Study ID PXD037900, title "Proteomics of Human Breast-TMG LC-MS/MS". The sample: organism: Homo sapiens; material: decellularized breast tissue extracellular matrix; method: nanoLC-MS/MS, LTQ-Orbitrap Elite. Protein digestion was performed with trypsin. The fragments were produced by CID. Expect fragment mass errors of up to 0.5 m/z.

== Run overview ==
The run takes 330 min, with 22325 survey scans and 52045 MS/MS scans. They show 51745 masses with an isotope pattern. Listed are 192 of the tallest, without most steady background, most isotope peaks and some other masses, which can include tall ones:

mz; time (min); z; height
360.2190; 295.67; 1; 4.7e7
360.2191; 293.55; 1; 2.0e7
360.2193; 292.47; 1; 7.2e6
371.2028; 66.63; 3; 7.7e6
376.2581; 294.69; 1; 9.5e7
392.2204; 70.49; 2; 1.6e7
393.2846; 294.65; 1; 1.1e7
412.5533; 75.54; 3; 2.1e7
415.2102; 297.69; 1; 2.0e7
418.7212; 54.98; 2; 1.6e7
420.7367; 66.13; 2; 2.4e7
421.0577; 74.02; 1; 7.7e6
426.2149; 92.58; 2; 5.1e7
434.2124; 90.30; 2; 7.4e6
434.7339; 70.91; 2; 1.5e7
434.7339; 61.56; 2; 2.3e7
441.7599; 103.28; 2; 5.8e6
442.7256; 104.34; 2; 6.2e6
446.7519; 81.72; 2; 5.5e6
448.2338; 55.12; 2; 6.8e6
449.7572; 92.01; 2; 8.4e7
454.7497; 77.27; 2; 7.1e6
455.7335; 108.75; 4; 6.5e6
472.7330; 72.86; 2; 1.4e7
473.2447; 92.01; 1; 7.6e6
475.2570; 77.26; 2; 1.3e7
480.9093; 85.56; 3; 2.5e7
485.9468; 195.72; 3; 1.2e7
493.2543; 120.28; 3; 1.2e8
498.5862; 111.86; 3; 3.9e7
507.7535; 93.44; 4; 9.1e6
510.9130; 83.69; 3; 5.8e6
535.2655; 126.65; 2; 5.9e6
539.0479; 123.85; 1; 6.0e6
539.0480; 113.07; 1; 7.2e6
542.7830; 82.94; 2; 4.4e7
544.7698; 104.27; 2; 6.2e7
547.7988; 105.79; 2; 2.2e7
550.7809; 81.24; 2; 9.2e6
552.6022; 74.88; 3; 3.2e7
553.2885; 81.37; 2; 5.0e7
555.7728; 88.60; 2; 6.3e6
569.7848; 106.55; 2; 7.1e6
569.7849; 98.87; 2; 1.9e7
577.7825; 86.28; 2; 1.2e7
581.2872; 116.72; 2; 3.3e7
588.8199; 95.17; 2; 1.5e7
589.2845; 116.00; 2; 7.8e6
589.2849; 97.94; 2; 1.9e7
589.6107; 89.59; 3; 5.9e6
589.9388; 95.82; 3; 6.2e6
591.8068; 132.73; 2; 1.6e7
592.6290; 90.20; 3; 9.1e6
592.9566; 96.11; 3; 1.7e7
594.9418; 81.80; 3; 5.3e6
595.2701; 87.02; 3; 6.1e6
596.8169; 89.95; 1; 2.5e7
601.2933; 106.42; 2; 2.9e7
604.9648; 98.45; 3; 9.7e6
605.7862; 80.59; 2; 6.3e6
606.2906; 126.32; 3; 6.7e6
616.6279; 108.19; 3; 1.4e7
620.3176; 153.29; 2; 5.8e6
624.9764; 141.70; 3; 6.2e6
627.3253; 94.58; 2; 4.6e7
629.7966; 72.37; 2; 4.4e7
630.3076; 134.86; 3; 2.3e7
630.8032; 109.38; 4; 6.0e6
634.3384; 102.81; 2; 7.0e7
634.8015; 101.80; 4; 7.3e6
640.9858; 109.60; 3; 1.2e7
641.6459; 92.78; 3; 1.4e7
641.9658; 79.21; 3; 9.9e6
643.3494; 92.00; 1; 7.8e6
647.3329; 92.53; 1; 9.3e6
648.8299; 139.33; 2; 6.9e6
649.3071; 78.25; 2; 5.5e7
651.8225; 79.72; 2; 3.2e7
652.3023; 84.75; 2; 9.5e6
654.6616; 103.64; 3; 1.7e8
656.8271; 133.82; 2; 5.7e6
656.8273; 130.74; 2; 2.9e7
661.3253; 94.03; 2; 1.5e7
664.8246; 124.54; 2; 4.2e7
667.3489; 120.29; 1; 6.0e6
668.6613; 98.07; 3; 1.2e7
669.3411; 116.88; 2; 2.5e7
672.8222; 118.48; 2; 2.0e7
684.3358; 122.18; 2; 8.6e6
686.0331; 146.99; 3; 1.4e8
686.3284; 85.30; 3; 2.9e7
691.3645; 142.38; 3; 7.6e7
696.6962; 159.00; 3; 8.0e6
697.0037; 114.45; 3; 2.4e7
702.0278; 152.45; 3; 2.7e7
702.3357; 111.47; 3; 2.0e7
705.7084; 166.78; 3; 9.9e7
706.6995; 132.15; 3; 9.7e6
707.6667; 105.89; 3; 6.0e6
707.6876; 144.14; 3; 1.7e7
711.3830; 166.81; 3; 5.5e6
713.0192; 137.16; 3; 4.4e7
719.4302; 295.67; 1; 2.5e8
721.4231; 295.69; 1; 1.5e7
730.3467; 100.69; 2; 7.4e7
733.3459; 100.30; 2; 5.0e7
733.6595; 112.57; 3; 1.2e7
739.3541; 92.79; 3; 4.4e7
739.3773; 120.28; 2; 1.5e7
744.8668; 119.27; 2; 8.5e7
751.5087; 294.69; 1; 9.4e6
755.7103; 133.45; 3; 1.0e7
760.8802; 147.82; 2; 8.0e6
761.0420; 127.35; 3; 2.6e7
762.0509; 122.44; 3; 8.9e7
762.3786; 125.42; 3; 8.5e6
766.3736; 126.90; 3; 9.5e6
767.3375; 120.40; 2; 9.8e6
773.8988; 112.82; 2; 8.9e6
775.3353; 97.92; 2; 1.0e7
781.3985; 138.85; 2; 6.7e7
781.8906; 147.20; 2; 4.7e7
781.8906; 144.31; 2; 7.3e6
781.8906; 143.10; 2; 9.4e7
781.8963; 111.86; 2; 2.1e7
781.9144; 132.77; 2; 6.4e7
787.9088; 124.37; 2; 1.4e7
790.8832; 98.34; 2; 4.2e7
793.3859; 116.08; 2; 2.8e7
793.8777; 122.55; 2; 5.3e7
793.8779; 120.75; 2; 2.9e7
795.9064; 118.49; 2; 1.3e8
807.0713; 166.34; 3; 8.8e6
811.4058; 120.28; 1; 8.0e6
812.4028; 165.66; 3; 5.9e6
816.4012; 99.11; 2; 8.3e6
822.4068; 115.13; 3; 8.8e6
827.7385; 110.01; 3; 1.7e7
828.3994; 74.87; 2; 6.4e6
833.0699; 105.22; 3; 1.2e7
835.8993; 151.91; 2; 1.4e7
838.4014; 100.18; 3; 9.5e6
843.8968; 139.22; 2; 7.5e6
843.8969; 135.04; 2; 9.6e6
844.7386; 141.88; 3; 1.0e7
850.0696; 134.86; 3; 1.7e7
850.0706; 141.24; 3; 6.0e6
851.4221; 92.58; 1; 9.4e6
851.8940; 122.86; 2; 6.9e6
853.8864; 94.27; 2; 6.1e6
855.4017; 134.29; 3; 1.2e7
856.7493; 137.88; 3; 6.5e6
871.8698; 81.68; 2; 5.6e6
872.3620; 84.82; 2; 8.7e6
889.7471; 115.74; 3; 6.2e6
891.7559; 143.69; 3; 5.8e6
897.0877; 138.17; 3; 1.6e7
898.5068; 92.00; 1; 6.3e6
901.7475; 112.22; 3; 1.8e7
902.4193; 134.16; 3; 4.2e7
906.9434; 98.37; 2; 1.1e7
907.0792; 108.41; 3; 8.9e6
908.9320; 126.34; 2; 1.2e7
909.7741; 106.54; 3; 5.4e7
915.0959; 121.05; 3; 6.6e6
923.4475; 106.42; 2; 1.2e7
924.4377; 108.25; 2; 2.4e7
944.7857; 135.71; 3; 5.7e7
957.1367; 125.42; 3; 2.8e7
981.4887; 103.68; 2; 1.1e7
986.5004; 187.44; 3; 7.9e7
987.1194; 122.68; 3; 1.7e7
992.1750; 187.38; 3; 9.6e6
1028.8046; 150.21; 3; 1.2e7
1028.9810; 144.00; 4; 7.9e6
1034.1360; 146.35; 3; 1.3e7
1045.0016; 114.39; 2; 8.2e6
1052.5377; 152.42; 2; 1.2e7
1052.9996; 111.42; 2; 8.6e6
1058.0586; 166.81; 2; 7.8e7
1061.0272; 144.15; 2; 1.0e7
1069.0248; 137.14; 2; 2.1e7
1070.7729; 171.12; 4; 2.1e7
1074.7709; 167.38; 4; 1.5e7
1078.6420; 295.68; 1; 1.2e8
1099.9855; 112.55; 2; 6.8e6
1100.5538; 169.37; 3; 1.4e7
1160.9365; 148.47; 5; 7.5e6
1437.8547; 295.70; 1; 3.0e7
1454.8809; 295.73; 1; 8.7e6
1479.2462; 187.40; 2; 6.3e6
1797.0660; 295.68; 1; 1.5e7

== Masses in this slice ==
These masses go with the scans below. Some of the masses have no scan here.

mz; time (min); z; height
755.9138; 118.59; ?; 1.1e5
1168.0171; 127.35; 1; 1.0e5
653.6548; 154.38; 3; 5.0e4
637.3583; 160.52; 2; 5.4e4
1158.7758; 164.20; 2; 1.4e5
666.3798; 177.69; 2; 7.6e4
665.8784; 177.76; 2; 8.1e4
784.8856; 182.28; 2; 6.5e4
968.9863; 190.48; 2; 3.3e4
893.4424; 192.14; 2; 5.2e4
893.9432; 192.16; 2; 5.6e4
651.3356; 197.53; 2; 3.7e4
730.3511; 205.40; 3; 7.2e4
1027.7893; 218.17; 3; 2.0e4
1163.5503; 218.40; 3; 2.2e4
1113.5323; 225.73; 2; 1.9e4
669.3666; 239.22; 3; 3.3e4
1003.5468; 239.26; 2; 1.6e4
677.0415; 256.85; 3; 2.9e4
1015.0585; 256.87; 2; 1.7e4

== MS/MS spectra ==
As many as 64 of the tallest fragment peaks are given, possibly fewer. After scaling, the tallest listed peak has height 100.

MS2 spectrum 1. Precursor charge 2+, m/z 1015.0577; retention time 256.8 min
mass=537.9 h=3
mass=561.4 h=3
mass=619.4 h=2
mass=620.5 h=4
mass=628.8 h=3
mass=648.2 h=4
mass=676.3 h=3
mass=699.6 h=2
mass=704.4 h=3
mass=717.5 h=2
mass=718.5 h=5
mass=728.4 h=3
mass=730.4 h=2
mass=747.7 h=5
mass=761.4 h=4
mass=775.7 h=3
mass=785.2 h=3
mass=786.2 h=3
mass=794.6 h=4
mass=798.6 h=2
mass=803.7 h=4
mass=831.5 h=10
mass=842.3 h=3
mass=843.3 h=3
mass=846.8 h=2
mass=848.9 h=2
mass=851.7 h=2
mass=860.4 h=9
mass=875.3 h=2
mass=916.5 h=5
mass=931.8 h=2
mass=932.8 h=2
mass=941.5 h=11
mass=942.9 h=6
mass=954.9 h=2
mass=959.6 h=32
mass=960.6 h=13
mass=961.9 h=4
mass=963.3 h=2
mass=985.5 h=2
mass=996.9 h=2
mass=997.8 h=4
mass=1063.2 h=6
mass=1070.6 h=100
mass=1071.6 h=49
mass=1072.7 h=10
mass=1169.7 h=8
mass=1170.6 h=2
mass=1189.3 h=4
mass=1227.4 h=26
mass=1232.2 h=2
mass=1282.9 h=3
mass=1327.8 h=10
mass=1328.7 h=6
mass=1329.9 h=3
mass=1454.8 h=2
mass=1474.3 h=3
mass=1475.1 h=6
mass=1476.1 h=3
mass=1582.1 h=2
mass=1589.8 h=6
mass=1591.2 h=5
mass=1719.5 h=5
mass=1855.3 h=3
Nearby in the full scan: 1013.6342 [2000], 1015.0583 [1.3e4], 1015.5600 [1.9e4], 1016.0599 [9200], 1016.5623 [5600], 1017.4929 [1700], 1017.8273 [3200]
Ions assigned: y5 561.4; y6 676.3; b7 803.7; b8 or y8 860.4; b9-18 941.5; b9 959.6; b9 M+1 960.6; y10 1070.6; y10 M+1 1071.6; b12 1282.9; y13 1327.8; y13 M+1 1328.7; y15 1589.8
Proposed peptide: VVLQDFTGVPLLADLAAMR - very strong, 99%

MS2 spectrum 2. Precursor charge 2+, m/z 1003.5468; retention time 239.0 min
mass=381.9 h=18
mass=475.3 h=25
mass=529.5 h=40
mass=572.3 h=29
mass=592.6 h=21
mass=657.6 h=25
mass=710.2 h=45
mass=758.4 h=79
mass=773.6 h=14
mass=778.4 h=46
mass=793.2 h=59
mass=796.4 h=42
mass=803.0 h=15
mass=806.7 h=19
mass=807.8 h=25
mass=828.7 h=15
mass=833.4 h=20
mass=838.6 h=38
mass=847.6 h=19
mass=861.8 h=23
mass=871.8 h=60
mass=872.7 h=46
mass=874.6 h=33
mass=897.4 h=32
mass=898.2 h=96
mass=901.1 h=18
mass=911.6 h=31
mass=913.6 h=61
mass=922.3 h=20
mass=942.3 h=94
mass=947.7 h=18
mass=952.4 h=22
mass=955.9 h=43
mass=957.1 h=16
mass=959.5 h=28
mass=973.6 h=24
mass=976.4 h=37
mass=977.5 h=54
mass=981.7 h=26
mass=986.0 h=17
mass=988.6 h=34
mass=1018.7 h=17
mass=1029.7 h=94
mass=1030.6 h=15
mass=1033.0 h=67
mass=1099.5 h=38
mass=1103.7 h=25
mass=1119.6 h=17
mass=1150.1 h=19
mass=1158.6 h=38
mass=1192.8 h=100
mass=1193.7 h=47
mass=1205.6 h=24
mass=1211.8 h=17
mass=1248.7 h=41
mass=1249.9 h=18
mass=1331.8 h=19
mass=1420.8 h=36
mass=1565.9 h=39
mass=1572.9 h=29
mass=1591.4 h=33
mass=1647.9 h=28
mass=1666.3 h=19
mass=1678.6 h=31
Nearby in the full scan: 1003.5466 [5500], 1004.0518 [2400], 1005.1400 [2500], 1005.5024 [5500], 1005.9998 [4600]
Ions assigned: y5 529.5; y7 657.6; y8 758.4; b9-18 796.4; y17(2+) 833.4; y9 871.8; b10-18 959.5; b10 977.5; y11 1029.7; y11 M+1 1030.6; y12 1192.8; y12 M+1 1193.7; b13 1248.7; b13 M+1 1249.9; b14-18 1331.8; y14 1420.8; b17-18 1572.9; b18 1647.9
Proposed peptide: VIAGTGSDIYSAITGAIGALR - very strong, 99%

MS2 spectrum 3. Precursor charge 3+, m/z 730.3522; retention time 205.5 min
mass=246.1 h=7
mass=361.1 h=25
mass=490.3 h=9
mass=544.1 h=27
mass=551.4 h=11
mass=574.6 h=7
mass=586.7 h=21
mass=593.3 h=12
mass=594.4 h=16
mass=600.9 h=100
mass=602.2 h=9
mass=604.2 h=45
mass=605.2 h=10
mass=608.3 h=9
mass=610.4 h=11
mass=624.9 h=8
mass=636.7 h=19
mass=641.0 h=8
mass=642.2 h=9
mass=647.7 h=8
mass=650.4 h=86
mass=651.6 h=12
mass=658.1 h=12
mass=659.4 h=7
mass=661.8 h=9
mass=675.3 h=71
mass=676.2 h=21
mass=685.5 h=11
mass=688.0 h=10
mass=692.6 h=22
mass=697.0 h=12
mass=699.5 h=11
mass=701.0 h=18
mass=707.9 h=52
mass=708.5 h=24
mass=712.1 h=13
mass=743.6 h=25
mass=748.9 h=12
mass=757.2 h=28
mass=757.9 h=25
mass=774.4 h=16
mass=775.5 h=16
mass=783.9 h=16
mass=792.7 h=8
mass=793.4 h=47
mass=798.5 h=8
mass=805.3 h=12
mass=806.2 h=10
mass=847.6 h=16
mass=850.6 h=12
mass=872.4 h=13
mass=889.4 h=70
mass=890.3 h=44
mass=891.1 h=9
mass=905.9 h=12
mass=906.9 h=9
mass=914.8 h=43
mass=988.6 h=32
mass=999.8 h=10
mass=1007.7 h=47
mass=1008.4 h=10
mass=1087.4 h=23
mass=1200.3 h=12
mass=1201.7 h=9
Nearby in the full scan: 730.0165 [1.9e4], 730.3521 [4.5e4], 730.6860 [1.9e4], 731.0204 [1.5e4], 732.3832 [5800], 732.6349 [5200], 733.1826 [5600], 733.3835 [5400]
Ions assigned: y3(2+) 246.1; y2 361.1; y3 490.3; b9(2+) 544.1; y9(2+) 551.4; b10(2+) 600.9; y4 604.2; y4 M+1 605.2; y10(2+) 608.3; b11(2+) 650.4; y5 675.3; y5 M+1 676.2; y12(2+) 692.6; b12(2+) 707.9; b13(2+) 757.9; y6 774.4; b14-18(2+) 783.9; b14(2+) 793.4; b6 805.3; y7-17 872.4; y7 889.4; y7 M+1 890.3; b16(2+) 914.8; y8 988.6; b17(2+) 1007.7; b9 1087.4
Proposed peptide: FEYHDIPANLVDVANEWR as its M+1 isotope - very strong, 99%

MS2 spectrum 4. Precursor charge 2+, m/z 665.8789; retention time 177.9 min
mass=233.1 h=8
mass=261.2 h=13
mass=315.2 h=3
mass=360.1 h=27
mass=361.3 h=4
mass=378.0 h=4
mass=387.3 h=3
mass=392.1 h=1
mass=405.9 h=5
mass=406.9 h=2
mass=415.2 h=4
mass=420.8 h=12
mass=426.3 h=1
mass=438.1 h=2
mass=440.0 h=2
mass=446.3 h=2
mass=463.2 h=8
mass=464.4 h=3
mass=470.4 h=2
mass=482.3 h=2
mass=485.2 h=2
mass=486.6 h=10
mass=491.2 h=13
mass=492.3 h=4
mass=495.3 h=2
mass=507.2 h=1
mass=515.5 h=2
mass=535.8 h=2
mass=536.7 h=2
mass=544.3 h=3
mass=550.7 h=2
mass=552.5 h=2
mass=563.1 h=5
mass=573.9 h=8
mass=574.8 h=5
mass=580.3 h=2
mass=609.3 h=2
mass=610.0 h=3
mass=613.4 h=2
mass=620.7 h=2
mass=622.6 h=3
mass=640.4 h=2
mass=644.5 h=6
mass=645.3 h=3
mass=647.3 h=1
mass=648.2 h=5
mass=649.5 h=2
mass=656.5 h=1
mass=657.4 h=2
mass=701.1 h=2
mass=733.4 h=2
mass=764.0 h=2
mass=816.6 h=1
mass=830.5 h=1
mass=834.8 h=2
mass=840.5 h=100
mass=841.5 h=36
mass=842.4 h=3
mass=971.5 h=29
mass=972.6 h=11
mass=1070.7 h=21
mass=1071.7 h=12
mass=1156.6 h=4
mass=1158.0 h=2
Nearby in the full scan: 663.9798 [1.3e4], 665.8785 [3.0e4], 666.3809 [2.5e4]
Ions assigned: a2 233.1; b2 261.2; b3 360.1; b3 M+1 361.3; y3 387.3; y7(2+) 420.8; a4 463.2; y8(2+) 486.6; b4 491.2; b4 M+1 492.3; y4 515.5; y9(2+) 535.8; y5 644.5; y7 840.5; y7 M+1 841.5; y8 971.5; y8 M+1 972.6; y9 1070.7; y9 M+1 1071.7; b10 1156.6
Proposed peptide: IFVMPVEQVIR - very strong, 99%

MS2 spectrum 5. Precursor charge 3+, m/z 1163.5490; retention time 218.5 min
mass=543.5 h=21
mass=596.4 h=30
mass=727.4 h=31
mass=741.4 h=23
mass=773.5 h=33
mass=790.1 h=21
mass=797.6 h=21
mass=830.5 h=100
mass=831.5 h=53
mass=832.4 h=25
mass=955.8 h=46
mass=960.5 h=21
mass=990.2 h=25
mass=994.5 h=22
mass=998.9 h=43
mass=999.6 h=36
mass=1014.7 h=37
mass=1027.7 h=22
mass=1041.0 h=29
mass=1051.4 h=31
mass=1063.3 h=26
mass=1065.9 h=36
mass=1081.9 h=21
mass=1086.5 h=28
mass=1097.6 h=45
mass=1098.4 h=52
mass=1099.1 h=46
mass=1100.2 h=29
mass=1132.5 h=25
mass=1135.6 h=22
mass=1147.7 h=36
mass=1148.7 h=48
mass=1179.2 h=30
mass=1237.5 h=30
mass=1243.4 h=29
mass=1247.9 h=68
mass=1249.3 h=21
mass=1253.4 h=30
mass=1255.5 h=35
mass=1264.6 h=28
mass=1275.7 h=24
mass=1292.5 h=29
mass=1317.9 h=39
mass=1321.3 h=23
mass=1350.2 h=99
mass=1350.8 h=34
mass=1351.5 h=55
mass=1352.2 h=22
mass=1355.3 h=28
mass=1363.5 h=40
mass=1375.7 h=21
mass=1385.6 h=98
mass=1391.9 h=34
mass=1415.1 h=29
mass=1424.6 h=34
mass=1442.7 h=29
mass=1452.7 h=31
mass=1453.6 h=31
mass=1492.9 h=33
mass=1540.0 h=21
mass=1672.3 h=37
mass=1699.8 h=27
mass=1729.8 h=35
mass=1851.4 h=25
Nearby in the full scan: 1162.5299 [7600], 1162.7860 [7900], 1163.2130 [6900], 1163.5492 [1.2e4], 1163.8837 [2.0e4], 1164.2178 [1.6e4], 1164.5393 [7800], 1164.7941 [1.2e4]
Ions assigned: y8 830.5; y8 M+1 831.5; y19(2+) 955.8; y20-18(2+) 990.2; b9 994.5; y20(2+) 998.9; b10 1051.4; y11 1097.6; y22(2+) 1099.1; y26(2+) 1247.9; b26-18(2+) or a13 1264.6; b13-17 1275.7; b13 1292.5; b27-18(2+) 1321.3; y28(2+) 1350.2; b14 1363.5; y29(2+) 1385.6; y30(2+) 1442.7; y14 1452.7; y14 M+1 1453.6; b15 1492.9; y15 1540.0
Proposed peptide: NDVNYLAGFGGALAQ(deam)SPSDASPEEGPLPGDLETAK - weak, 55%; else NDVNYLAGFGGALAQSPSDASPEEGPLPGDLETAK as its M+1 isotope - very weak, 35%
Either deamidation, or the instrument picked a heavier isotope.

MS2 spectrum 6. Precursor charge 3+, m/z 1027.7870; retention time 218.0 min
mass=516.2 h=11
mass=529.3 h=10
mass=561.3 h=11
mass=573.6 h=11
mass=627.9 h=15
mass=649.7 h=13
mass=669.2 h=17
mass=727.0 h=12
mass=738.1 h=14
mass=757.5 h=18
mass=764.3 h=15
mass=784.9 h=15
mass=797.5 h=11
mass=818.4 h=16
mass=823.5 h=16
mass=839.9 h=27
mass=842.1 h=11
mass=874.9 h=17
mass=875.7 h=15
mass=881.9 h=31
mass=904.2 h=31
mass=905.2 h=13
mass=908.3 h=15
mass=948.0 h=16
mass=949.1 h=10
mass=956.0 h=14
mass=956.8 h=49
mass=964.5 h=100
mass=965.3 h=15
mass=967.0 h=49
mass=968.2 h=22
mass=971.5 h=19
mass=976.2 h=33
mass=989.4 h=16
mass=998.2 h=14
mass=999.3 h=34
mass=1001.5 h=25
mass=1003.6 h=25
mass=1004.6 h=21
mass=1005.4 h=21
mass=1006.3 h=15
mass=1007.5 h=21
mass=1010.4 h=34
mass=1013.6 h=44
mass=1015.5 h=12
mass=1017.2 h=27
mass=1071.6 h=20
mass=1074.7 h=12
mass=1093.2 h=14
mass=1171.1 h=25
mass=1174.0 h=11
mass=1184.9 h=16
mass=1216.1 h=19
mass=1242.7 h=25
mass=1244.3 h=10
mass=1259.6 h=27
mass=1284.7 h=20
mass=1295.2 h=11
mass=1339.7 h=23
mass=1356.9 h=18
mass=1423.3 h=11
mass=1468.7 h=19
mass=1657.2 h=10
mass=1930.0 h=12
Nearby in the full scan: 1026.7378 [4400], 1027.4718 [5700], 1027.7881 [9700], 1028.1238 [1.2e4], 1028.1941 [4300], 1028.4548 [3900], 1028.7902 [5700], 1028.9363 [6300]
Ions assigned: y14(2+) 757.5; b15(2+) 784.9; y18(2+) 956.0; b18-18(2+) 956.8; b9-17 1010.4; y23(2+) 1216.1; b12 1242.7; y24(2+) 1259.6; b13-17 1339.7; b18 1930.0
Proposed peptide: FSESLSTQFSGANLVMTEMPGMSGQDAMK - weak, 45%

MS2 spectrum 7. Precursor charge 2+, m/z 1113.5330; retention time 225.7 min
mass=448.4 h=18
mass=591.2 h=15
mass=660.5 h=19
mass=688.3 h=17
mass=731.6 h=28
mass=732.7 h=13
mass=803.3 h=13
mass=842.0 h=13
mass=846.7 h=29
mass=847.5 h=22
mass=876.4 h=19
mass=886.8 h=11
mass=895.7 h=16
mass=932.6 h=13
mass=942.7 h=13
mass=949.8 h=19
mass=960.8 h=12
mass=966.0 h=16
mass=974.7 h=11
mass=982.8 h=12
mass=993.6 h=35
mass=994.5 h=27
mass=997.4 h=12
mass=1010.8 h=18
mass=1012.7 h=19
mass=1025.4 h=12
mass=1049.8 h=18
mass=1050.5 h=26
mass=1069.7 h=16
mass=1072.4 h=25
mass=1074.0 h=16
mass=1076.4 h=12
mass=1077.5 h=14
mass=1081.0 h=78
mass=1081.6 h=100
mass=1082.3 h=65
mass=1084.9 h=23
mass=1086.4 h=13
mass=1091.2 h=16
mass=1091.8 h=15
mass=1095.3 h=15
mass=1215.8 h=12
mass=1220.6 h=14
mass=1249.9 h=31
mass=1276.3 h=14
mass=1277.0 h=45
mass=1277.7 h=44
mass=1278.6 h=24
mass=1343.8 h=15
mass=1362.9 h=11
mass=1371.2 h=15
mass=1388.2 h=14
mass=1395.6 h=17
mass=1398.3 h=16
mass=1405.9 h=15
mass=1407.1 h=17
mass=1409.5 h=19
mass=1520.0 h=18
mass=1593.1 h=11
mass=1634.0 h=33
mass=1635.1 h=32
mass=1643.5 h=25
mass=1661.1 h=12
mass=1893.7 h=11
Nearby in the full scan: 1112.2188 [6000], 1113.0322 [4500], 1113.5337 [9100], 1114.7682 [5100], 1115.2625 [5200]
Ions assigned: y4 448.4; y6 660.5; y7 731.6; y7 M+1 732.7; y8 846.7; b8-17 932.6; y9 993.6; y9 M+1 994.5; b11-17 1215.8; y12 1277.0; y13 1405.9; y13 M+1 1407.1; y14 1520.0; y15 1634.0; y15 M+1 1635.1
Proposed peptide: EAYDINNEGLLFDALVDGEK as its M+1 isotope - very strong, 99%

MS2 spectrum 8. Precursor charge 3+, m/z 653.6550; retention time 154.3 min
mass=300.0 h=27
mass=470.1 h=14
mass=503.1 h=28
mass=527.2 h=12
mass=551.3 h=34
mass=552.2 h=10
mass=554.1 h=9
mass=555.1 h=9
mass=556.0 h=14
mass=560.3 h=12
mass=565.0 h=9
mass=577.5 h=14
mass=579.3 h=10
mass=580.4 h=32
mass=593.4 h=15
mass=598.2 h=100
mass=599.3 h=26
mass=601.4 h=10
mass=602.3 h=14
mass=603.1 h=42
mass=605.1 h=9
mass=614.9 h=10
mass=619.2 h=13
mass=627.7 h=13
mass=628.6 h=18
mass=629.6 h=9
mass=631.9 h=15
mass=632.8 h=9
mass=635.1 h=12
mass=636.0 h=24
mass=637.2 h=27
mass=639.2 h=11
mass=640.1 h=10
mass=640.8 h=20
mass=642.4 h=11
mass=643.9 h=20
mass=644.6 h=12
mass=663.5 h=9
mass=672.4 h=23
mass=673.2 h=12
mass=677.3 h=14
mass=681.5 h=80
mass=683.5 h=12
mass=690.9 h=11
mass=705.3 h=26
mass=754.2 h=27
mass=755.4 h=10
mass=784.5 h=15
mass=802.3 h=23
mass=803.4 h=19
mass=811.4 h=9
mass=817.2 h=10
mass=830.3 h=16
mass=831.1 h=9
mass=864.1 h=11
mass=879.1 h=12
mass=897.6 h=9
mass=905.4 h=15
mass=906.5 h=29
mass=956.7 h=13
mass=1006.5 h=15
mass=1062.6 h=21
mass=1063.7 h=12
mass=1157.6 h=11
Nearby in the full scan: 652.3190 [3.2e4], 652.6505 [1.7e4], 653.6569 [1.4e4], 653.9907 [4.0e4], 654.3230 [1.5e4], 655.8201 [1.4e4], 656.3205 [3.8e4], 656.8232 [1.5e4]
Ions assigned: y3 300.0; y6 551.3; y6 M+1 552.2; b14(2+) 579.3; b7 598.2; b7 M+1 599.3; b15(2+) 627.7; b8-18 637.2; y8 705.3; y9 802.3; b20(2+) 830.3; b21(2+) 879.1
Proposed peptide: TGDAGPVGPPGPPGPPGPPGPPS - strong, 90%

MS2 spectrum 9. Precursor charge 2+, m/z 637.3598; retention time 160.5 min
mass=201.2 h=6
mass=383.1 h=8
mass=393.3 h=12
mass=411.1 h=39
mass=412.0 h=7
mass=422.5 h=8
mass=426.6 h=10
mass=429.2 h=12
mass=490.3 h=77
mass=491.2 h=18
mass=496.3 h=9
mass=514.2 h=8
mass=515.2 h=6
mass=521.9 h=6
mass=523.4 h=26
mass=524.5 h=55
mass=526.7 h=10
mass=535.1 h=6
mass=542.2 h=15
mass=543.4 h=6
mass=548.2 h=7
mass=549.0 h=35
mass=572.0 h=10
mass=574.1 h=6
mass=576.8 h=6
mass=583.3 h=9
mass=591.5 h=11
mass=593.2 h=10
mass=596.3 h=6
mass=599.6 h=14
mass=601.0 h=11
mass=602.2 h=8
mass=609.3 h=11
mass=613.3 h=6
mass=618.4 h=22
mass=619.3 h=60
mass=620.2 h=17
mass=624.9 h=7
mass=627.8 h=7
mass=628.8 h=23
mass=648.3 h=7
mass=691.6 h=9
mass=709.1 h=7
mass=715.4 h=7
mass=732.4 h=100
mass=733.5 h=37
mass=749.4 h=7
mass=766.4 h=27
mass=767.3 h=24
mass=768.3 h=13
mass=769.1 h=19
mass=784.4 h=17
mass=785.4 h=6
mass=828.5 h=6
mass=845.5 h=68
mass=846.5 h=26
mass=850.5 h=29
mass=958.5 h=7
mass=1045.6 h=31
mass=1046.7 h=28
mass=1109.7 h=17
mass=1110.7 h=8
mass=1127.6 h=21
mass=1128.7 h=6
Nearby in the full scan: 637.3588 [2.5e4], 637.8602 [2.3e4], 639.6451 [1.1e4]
Ions assigned: a2 201.2; y3 393.3; b4-18 411.1; b4-18 M+1 412.0; b4 429.2; y4 490.3; y4 M+1 491.2; y9-18(2+) or a5 514.2; y9(2+) 523.4; b5 542.2; b5 M+1 543.4; y5 618.4; y6-17 715.4; y6 732.4; y6 M+1 733.5; b7-18 766.4; b7 784.4; b7 M+1 785.4; y7-17 828.5; y7 845.5; y7 M+1 846.5; y8 958.5; y9 1045.6; b10 1127.6; b10 M+1 1128.7
Proposed peptide: EVSLLNQPFVK - very strong, 99%

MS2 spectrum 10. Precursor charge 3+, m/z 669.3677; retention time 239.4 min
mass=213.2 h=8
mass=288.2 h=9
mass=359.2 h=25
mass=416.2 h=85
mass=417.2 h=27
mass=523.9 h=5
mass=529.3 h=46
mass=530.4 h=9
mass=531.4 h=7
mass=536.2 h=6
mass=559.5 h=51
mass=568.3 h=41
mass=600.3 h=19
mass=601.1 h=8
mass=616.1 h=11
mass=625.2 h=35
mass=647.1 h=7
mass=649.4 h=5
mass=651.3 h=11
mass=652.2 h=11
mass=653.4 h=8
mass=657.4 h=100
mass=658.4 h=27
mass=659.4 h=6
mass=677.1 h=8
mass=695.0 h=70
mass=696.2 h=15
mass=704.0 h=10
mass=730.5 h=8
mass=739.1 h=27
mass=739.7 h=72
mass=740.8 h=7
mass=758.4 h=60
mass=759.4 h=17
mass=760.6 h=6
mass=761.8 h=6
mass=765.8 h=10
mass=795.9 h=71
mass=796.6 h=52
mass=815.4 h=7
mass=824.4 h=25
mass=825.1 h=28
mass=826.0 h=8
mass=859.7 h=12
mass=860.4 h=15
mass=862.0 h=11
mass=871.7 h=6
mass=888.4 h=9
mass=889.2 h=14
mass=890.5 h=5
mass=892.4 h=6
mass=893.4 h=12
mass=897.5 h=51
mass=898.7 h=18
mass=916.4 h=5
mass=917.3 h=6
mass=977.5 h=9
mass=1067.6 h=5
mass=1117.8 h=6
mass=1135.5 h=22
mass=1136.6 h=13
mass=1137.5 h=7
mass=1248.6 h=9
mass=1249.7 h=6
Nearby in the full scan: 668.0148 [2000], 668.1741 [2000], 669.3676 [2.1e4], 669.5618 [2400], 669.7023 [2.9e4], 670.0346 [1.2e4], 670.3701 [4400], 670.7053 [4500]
The same neutral mass as scan 2, in a different charge state and at about the same time. Recurring here: that scan's b10, b13, y5, y7 and y8.
Ions assigned: b2 213.2; y2 288.2; y3 359.2; y4 416.2; y4 M+1 417.2; b11-18(2+) 523.9; y5 529.3; y5 M+1 530.4; b12-18(2+) 559.5; b12(2+) 568.3; y6 600.3; y6 M+1 601.1; b13(2+) 625.2; y7 657.4; y7 M+1 658.4; b15-18(2+) 695.0; b15(2+) 704.0; b16-18(2+) 730.5; b16(2+) 739.7; y8 758.4; y8 M+1 759.4; b17(2+) 795.9; b18-18(2+) 815.4; b18(2+) or y17-18(2+) 824.4; b19(2+) 860.4; y18(2+) 862.0; y19-18(2+) 888.4; y19(2+) 897.5; b20(2+) 916.4; b10 977.5; b12 1135.5; b12 M+1 1136.6; b13 1248.6; b13 M+1 1249.7
Proposed peptide: VIAGTGSDIYSAITGAIGALR - very strong, 99%

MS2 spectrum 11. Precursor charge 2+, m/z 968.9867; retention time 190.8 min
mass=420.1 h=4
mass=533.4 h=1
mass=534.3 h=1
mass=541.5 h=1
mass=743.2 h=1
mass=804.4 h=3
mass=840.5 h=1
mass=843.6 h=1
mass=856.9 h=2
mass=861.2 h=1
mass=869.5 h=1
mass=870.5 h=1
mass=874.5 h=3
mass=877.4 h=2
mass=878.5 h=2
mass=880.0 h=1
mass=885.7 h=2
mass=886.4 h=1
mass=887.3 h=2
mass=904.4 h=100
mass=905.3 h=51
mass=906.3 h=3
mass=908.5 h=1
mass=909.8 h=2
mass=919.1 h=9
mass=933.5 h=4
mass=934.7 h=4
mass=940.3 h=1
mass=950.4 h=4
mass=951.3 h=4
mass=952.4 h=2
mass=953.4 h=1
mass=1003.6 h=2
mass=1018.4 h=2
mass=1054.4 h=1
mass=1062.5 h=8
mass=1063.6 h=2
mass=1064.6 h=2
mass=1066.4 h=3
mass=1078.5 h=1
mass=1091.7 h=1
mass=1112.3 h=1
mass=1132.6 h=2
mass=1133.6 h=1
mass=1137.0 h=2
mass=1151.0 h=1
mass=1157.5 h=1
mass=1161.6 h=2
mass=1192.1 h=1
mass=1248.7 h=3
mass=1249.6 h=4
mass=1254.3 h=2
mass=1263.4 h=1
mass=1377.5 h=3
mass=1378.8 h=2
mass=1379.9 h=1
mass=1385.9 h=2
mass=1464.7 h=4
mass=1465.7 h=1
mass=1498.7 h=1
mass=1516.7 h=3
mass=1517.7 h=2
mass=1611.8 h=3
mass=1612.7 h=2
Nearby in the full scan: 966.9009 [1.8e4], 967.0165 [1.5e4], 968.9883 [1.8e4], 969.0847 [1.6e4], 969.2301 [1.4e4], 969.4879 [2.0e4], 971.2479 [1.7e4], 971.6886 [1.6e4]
Ions assigned: y3 420.1; y7 804.4; b8 874.5; y16(2+) 919.1; y8 933.5; y9 1062.5; y9 M+1 1063.6; y11 1248.7; y12 1377.5; y13 1464.7; y13 M+1 1465.7; b14 1516.7; b14 M+1 1517.7; y14 1611.8; y14 M+1 1612.7
Proposed peptide: VPQFSESVEEGTLISWK as its M+1 isotope - very strong, 99%

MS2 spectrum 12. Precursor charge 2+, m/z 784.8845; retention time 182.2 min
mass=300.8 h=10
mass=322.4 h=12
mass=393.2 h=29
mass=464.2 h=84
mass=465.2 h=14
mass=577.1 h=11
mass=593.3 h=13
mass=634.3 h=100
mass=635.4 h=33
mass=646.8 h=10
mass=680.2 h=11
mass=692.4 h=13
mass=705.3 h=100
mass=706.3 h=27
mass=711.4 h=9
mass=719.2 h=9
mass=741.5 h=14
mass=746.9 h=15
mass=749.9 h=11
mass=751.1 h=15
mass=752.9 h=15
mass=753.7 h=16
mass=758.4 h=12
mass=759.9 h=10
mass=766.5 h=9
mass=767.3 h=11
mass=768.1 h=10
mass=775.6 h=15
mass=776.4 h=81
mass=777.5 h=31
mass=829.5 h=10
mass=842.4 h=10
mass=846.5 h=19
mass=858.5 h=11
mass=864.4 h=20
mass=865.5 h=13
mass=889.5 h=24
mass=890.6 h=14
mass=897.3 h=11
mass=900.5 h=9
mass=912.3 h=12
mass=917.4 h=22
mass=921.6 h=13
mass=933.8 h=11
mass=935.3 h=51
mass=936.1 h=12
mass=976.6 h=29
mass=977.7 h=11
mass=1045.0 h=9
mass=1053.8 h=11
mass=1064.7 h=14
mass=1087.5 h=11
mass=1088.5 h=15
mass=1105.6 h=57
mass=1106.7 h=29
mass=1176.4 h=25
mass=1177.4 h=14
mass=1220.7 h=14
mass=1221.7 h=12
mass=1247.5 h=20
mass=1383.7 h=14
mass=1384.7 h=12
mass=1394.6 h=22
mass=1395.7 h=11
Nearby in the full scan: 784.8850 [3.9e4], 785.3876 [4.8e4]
Ions assigned: y2 322.4; y3 393.2; b4 or y4 464.2; y5 577.1; b5 593.3; y6 634.3; y6 M+1 635.4; b6 680.2; y13(2+) 692.4; y7 705.3; y7 M+1 706.3; y8 776.4; y8 M+1 777.5; b8-18 846.5; b8 864.4; b8 M+1 865.5; y9 889.5; y9 M+1 890.6; b9-18 917.4; b9 935.3; b9 M+1 936.1; y10 976.6; y10 M+1 977.7; b11-18 or y11-18 1087.5; b11-17 or y11-17 1088.5; y11 1105.6; y11 M+1 1106.7; b12 1176.4; b12 M+1 1177.4; y12 1220.7; y12 M+1 1221.7; b13 1247.5; y13 1383.7; y13 M+1 1384.7; b14 1394.6; b14 M+1 1395.7
Proposed peptide: GQYDESLAAGIAAFR - very strong, 99%

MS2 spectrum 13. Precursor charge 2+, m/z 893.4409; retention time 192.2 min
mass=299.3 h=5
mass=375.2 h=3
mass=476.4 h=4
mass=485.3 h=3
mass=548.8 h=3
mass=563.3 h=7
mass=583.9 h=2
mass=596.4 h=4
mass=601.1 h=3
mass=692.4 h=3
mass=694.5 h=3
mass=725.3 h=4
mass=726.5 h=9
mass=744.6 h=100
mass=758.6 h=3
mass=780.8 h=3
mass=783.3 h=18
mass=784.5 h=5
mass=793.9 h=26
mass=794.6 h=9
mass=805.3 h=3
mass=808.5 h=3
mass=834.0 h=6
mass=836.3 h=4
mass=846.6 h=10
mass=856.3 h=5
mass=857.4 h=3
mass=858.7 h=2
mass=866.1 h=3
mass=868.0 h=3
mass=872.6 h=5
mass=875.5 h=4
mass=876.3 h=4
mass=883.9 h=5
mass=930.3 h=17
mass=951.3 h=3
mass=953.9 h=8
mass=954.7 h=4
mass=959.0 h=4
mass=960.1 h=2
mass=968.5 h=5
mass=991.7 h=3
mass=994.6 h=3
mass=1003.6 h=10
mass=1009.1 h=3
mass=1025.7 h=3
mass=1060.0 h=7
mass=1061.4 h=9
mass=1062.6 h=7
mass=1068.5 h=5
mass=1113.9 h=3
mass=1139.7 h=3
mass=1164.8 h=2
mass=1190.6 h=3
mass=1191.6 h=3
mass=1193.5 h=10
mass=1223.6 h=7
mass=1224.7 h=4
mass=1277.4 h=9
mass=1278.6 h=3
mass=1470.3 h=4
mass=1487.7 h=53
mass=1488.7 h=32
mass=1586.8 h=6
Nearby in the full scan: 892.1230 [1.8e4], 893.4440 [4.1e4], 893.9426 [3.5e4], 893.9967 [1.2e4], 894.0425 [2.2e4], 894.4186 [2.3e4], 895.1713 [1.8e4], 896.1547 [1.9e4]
Ions assigned: b3 299.3; y3 375.2; y4 476.4; y5 563.3; b6 596.4; b7 725.3; y6 726.5; y13(2+) 744.6; y7 783.3; y7 M+1 784.5; y14(2+) 793.9; b8 856.3; b8 M+1 857.4; y8 930.3; b9 1003.6; y9 1061.4; y9 M+1 1062.6; y10 1190.6; y10 M+1 1191.6; b11 1223.6; b11 M+1 1224.7; y11 1277.4; y13 1487.7; y13 M+1 1488.7; y14 1586.8
Proposed peptide: AQVPLSEMFGYSTSLR - very strong, 99%

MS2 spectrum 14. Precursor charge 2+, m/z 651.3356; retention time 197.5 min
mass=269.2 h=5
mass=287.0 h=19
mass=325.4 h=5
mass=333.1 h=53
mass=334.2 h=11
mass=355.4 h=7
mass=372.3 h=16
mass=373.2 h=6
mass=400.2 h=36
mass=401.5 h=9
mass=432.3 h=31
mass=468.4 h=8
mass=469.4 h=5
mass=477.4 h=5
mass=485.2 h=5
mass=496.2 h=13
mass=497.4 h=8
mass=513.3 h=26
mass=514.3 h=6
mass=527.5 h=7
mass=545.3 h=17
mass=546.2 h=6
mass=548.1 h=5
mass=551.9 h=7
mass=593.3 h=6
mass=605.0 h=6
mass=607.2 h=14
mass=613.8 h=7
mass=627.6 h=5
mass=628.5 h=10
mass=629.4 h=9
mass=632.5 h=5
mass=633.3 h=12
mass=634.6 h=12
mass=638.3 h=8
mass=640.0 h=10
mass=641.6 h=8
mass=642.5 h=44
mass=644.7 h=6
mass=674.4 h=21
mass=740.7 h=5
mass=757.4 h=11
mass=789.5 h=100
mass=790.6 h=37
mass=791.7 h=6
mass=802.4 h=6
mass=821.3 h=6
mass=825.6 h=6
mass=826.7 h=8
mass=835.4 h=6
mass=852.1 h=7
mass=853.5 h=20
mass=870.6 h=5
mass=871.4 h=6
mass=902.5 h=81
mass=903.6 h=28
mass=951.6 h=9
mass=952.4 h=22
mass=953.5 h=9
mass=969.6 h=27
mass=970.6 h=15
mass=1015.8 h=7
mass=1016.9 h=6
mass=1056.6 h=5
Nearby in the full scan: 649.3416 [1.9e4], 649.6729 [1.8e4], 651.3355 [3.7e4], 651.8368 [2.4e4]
Ions assigned: b3-18 269.2; b3 287.0; y3 333.1; a4 372.3; b4 400.2; y4 432.3; b5-17 496.2; b5 513.3; b5 M+1 514.3; y5 545.3; y5 M+1 546.2; precursor-18(2+) 642.5; y6 674.4; b7 757.4; y7 789.5; y7 M+1 790.6; b8-17 853.5; y8 902.5; y8 M+1 903.6; b9-18 951.6; b9 969.6; b9 M+1 970.6; b10 1056.6
Proposed peptide: DGNLIDELVSAR - very strong, 99%

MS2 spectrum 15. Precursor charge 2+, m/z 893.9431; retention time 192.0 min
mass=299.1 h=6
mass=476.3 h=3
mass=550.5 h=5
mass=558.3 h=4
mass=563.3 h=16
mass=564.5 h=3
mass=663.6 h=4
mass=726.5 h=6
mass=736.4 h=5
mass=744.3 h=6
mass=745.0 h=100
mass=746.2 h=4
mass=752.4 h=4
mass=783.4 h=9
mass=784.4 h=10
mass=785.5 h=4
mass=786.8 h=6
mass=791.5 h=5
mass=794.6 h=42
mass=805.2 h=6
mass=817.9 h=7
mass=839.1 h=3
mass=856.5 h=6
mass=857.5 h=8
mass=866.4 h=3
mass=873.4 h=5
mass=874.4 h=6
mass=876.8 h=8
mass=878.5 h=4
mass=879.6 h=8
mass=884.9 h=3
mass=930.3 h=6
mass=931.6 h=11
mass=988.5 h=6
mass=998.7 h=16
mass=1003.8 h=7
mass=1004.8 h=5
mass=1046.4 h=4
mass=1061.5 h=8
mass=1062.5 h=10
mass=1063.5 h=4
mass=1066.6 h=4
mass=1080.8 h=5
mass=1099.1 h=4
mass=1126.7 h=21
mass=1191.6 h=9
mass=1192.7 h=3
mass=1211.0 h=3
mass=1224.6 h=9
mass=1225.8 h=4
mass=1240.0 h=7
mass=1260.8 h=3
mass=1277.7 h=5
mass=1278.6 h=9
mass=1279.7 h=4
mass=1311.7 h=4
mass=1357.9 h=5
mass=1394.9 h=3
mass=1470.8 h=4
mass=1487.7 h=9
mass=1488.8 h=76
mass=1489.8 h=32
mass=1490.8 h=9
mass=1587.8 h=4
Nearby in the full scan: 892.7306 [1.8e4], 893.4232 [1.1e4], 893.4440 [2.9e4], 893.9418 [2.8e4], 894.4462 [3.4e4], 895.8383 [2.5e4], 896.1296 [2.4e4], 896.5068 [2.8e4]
Ions assigned: b3 299.1; y4 476.3; y5 563.3; y6 726.5; y13(2+) 744.3; y7 783.4; b8 856.5; y9 1061.5; y11 1277.7; y13 1487.7
Proposed peptide: AQVPLSEMFGYSTSLR as its M+1 isotope - very strong, 98%

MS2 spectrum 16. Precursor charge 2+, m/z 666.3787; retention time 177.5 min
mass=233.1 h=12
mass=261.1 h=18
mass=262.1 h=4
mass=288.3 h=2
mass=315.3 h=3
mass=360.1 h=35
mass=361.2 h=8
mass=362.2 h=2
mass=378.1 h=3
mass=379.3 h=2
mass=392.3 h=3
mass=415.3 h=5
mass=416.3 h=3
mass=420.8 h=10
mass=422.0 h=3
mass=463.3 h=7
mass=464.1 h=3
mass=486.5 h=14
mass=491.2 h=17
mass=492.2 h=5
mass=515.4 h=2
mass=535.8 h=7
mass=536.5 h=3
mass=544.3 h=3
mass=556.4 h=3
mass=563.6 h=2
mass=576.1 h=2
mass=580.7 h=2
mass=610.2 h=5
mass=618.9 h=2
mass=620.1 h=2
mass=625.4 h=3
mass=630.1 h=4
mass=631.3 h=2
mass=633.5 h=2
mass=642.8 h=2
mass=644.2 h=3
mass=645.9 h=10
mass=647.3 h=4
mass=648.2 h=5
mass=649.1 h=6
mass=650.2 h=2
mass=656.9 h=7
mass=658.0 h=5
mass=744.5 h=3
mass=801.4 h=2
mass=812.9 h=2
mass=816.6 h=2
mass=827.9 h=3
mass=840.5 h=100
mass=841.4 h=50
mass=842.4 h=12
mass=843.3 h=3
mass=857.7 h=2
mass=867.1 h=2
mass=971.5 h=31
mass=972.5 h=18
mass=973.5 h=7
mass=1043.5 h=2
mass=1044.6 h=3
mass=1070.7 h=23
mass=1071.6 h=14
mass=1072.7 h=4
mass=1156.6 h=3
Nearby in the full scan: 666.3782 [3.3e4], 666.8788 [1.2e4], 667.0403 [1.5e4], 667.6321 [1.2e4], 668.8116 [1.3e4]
Ions assigned: a2 233.1; b2 261.1; b3 360.1; b3 M+1 361.2; y7(2+) 420.8; a4 463.3; y8(2+) 486.5; b4 491.2; b4 M+1 492.2; y4 515.4; y9(2+) 535.8; precursor-18(2+) 656.9; y7 840.5; y7 M+1 841.4; y8 971.5; y8 M+1 972.5; b9 1043.5; y9 1070.7; y9 M+1 1071.6; b10 1156.6
Proposed peptide: IFVMPVEQVIR as its M+1 isotope - very strong, 99%

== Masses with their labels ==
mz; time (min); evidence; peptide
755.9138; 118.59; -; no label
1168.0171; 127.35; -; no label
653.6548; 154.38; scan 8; TGDAGPVGPPGPPGPPGPPGPPS
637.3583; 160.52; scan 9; EVSLLNQPFVK
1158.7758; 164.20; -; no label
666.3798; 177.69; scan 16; IFVMPVEQVIR as its M+1 isotope
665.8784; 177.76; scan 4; IFVMPVEQVIR
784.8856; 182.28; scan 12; GQYDESLAAGIAAFR
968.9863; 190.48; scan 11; VPQFSESVEEGTLISWK as its M+1 isotope
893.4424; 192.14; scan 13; AQVPLSEMFGYSTSLR
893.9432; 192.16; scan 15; AQVPLSEMFGYSTSLR as its M+1 isotope
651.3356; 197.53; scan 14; DGNLIDELVSAR
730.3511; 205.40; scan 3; FEYHDIPANLVDVANEWR as its M+1 isotope
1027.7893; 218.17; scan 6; FSESLSTQFSGANLVMTEMPGMSGQDAMK (only a guess)
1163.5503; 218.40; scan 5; NDVNYLAGFGGALAQ(deam)SPSDASPEEGPLPGDLETAK (uncertain)
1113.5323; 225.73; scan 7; EAYDINNEGLLFDALVDGEK as its M+1 isotope
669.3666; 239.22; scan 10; VIAGTGSDIYSAITGAIGALR
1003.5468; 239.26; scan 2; VIAGTGSDIYSAITGAIGALR
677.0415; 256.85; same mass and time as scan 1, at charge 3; VVLQDFTGVPLLADLAAMR
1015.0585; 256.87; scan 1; VVLQDFTGVPLLADLAAMR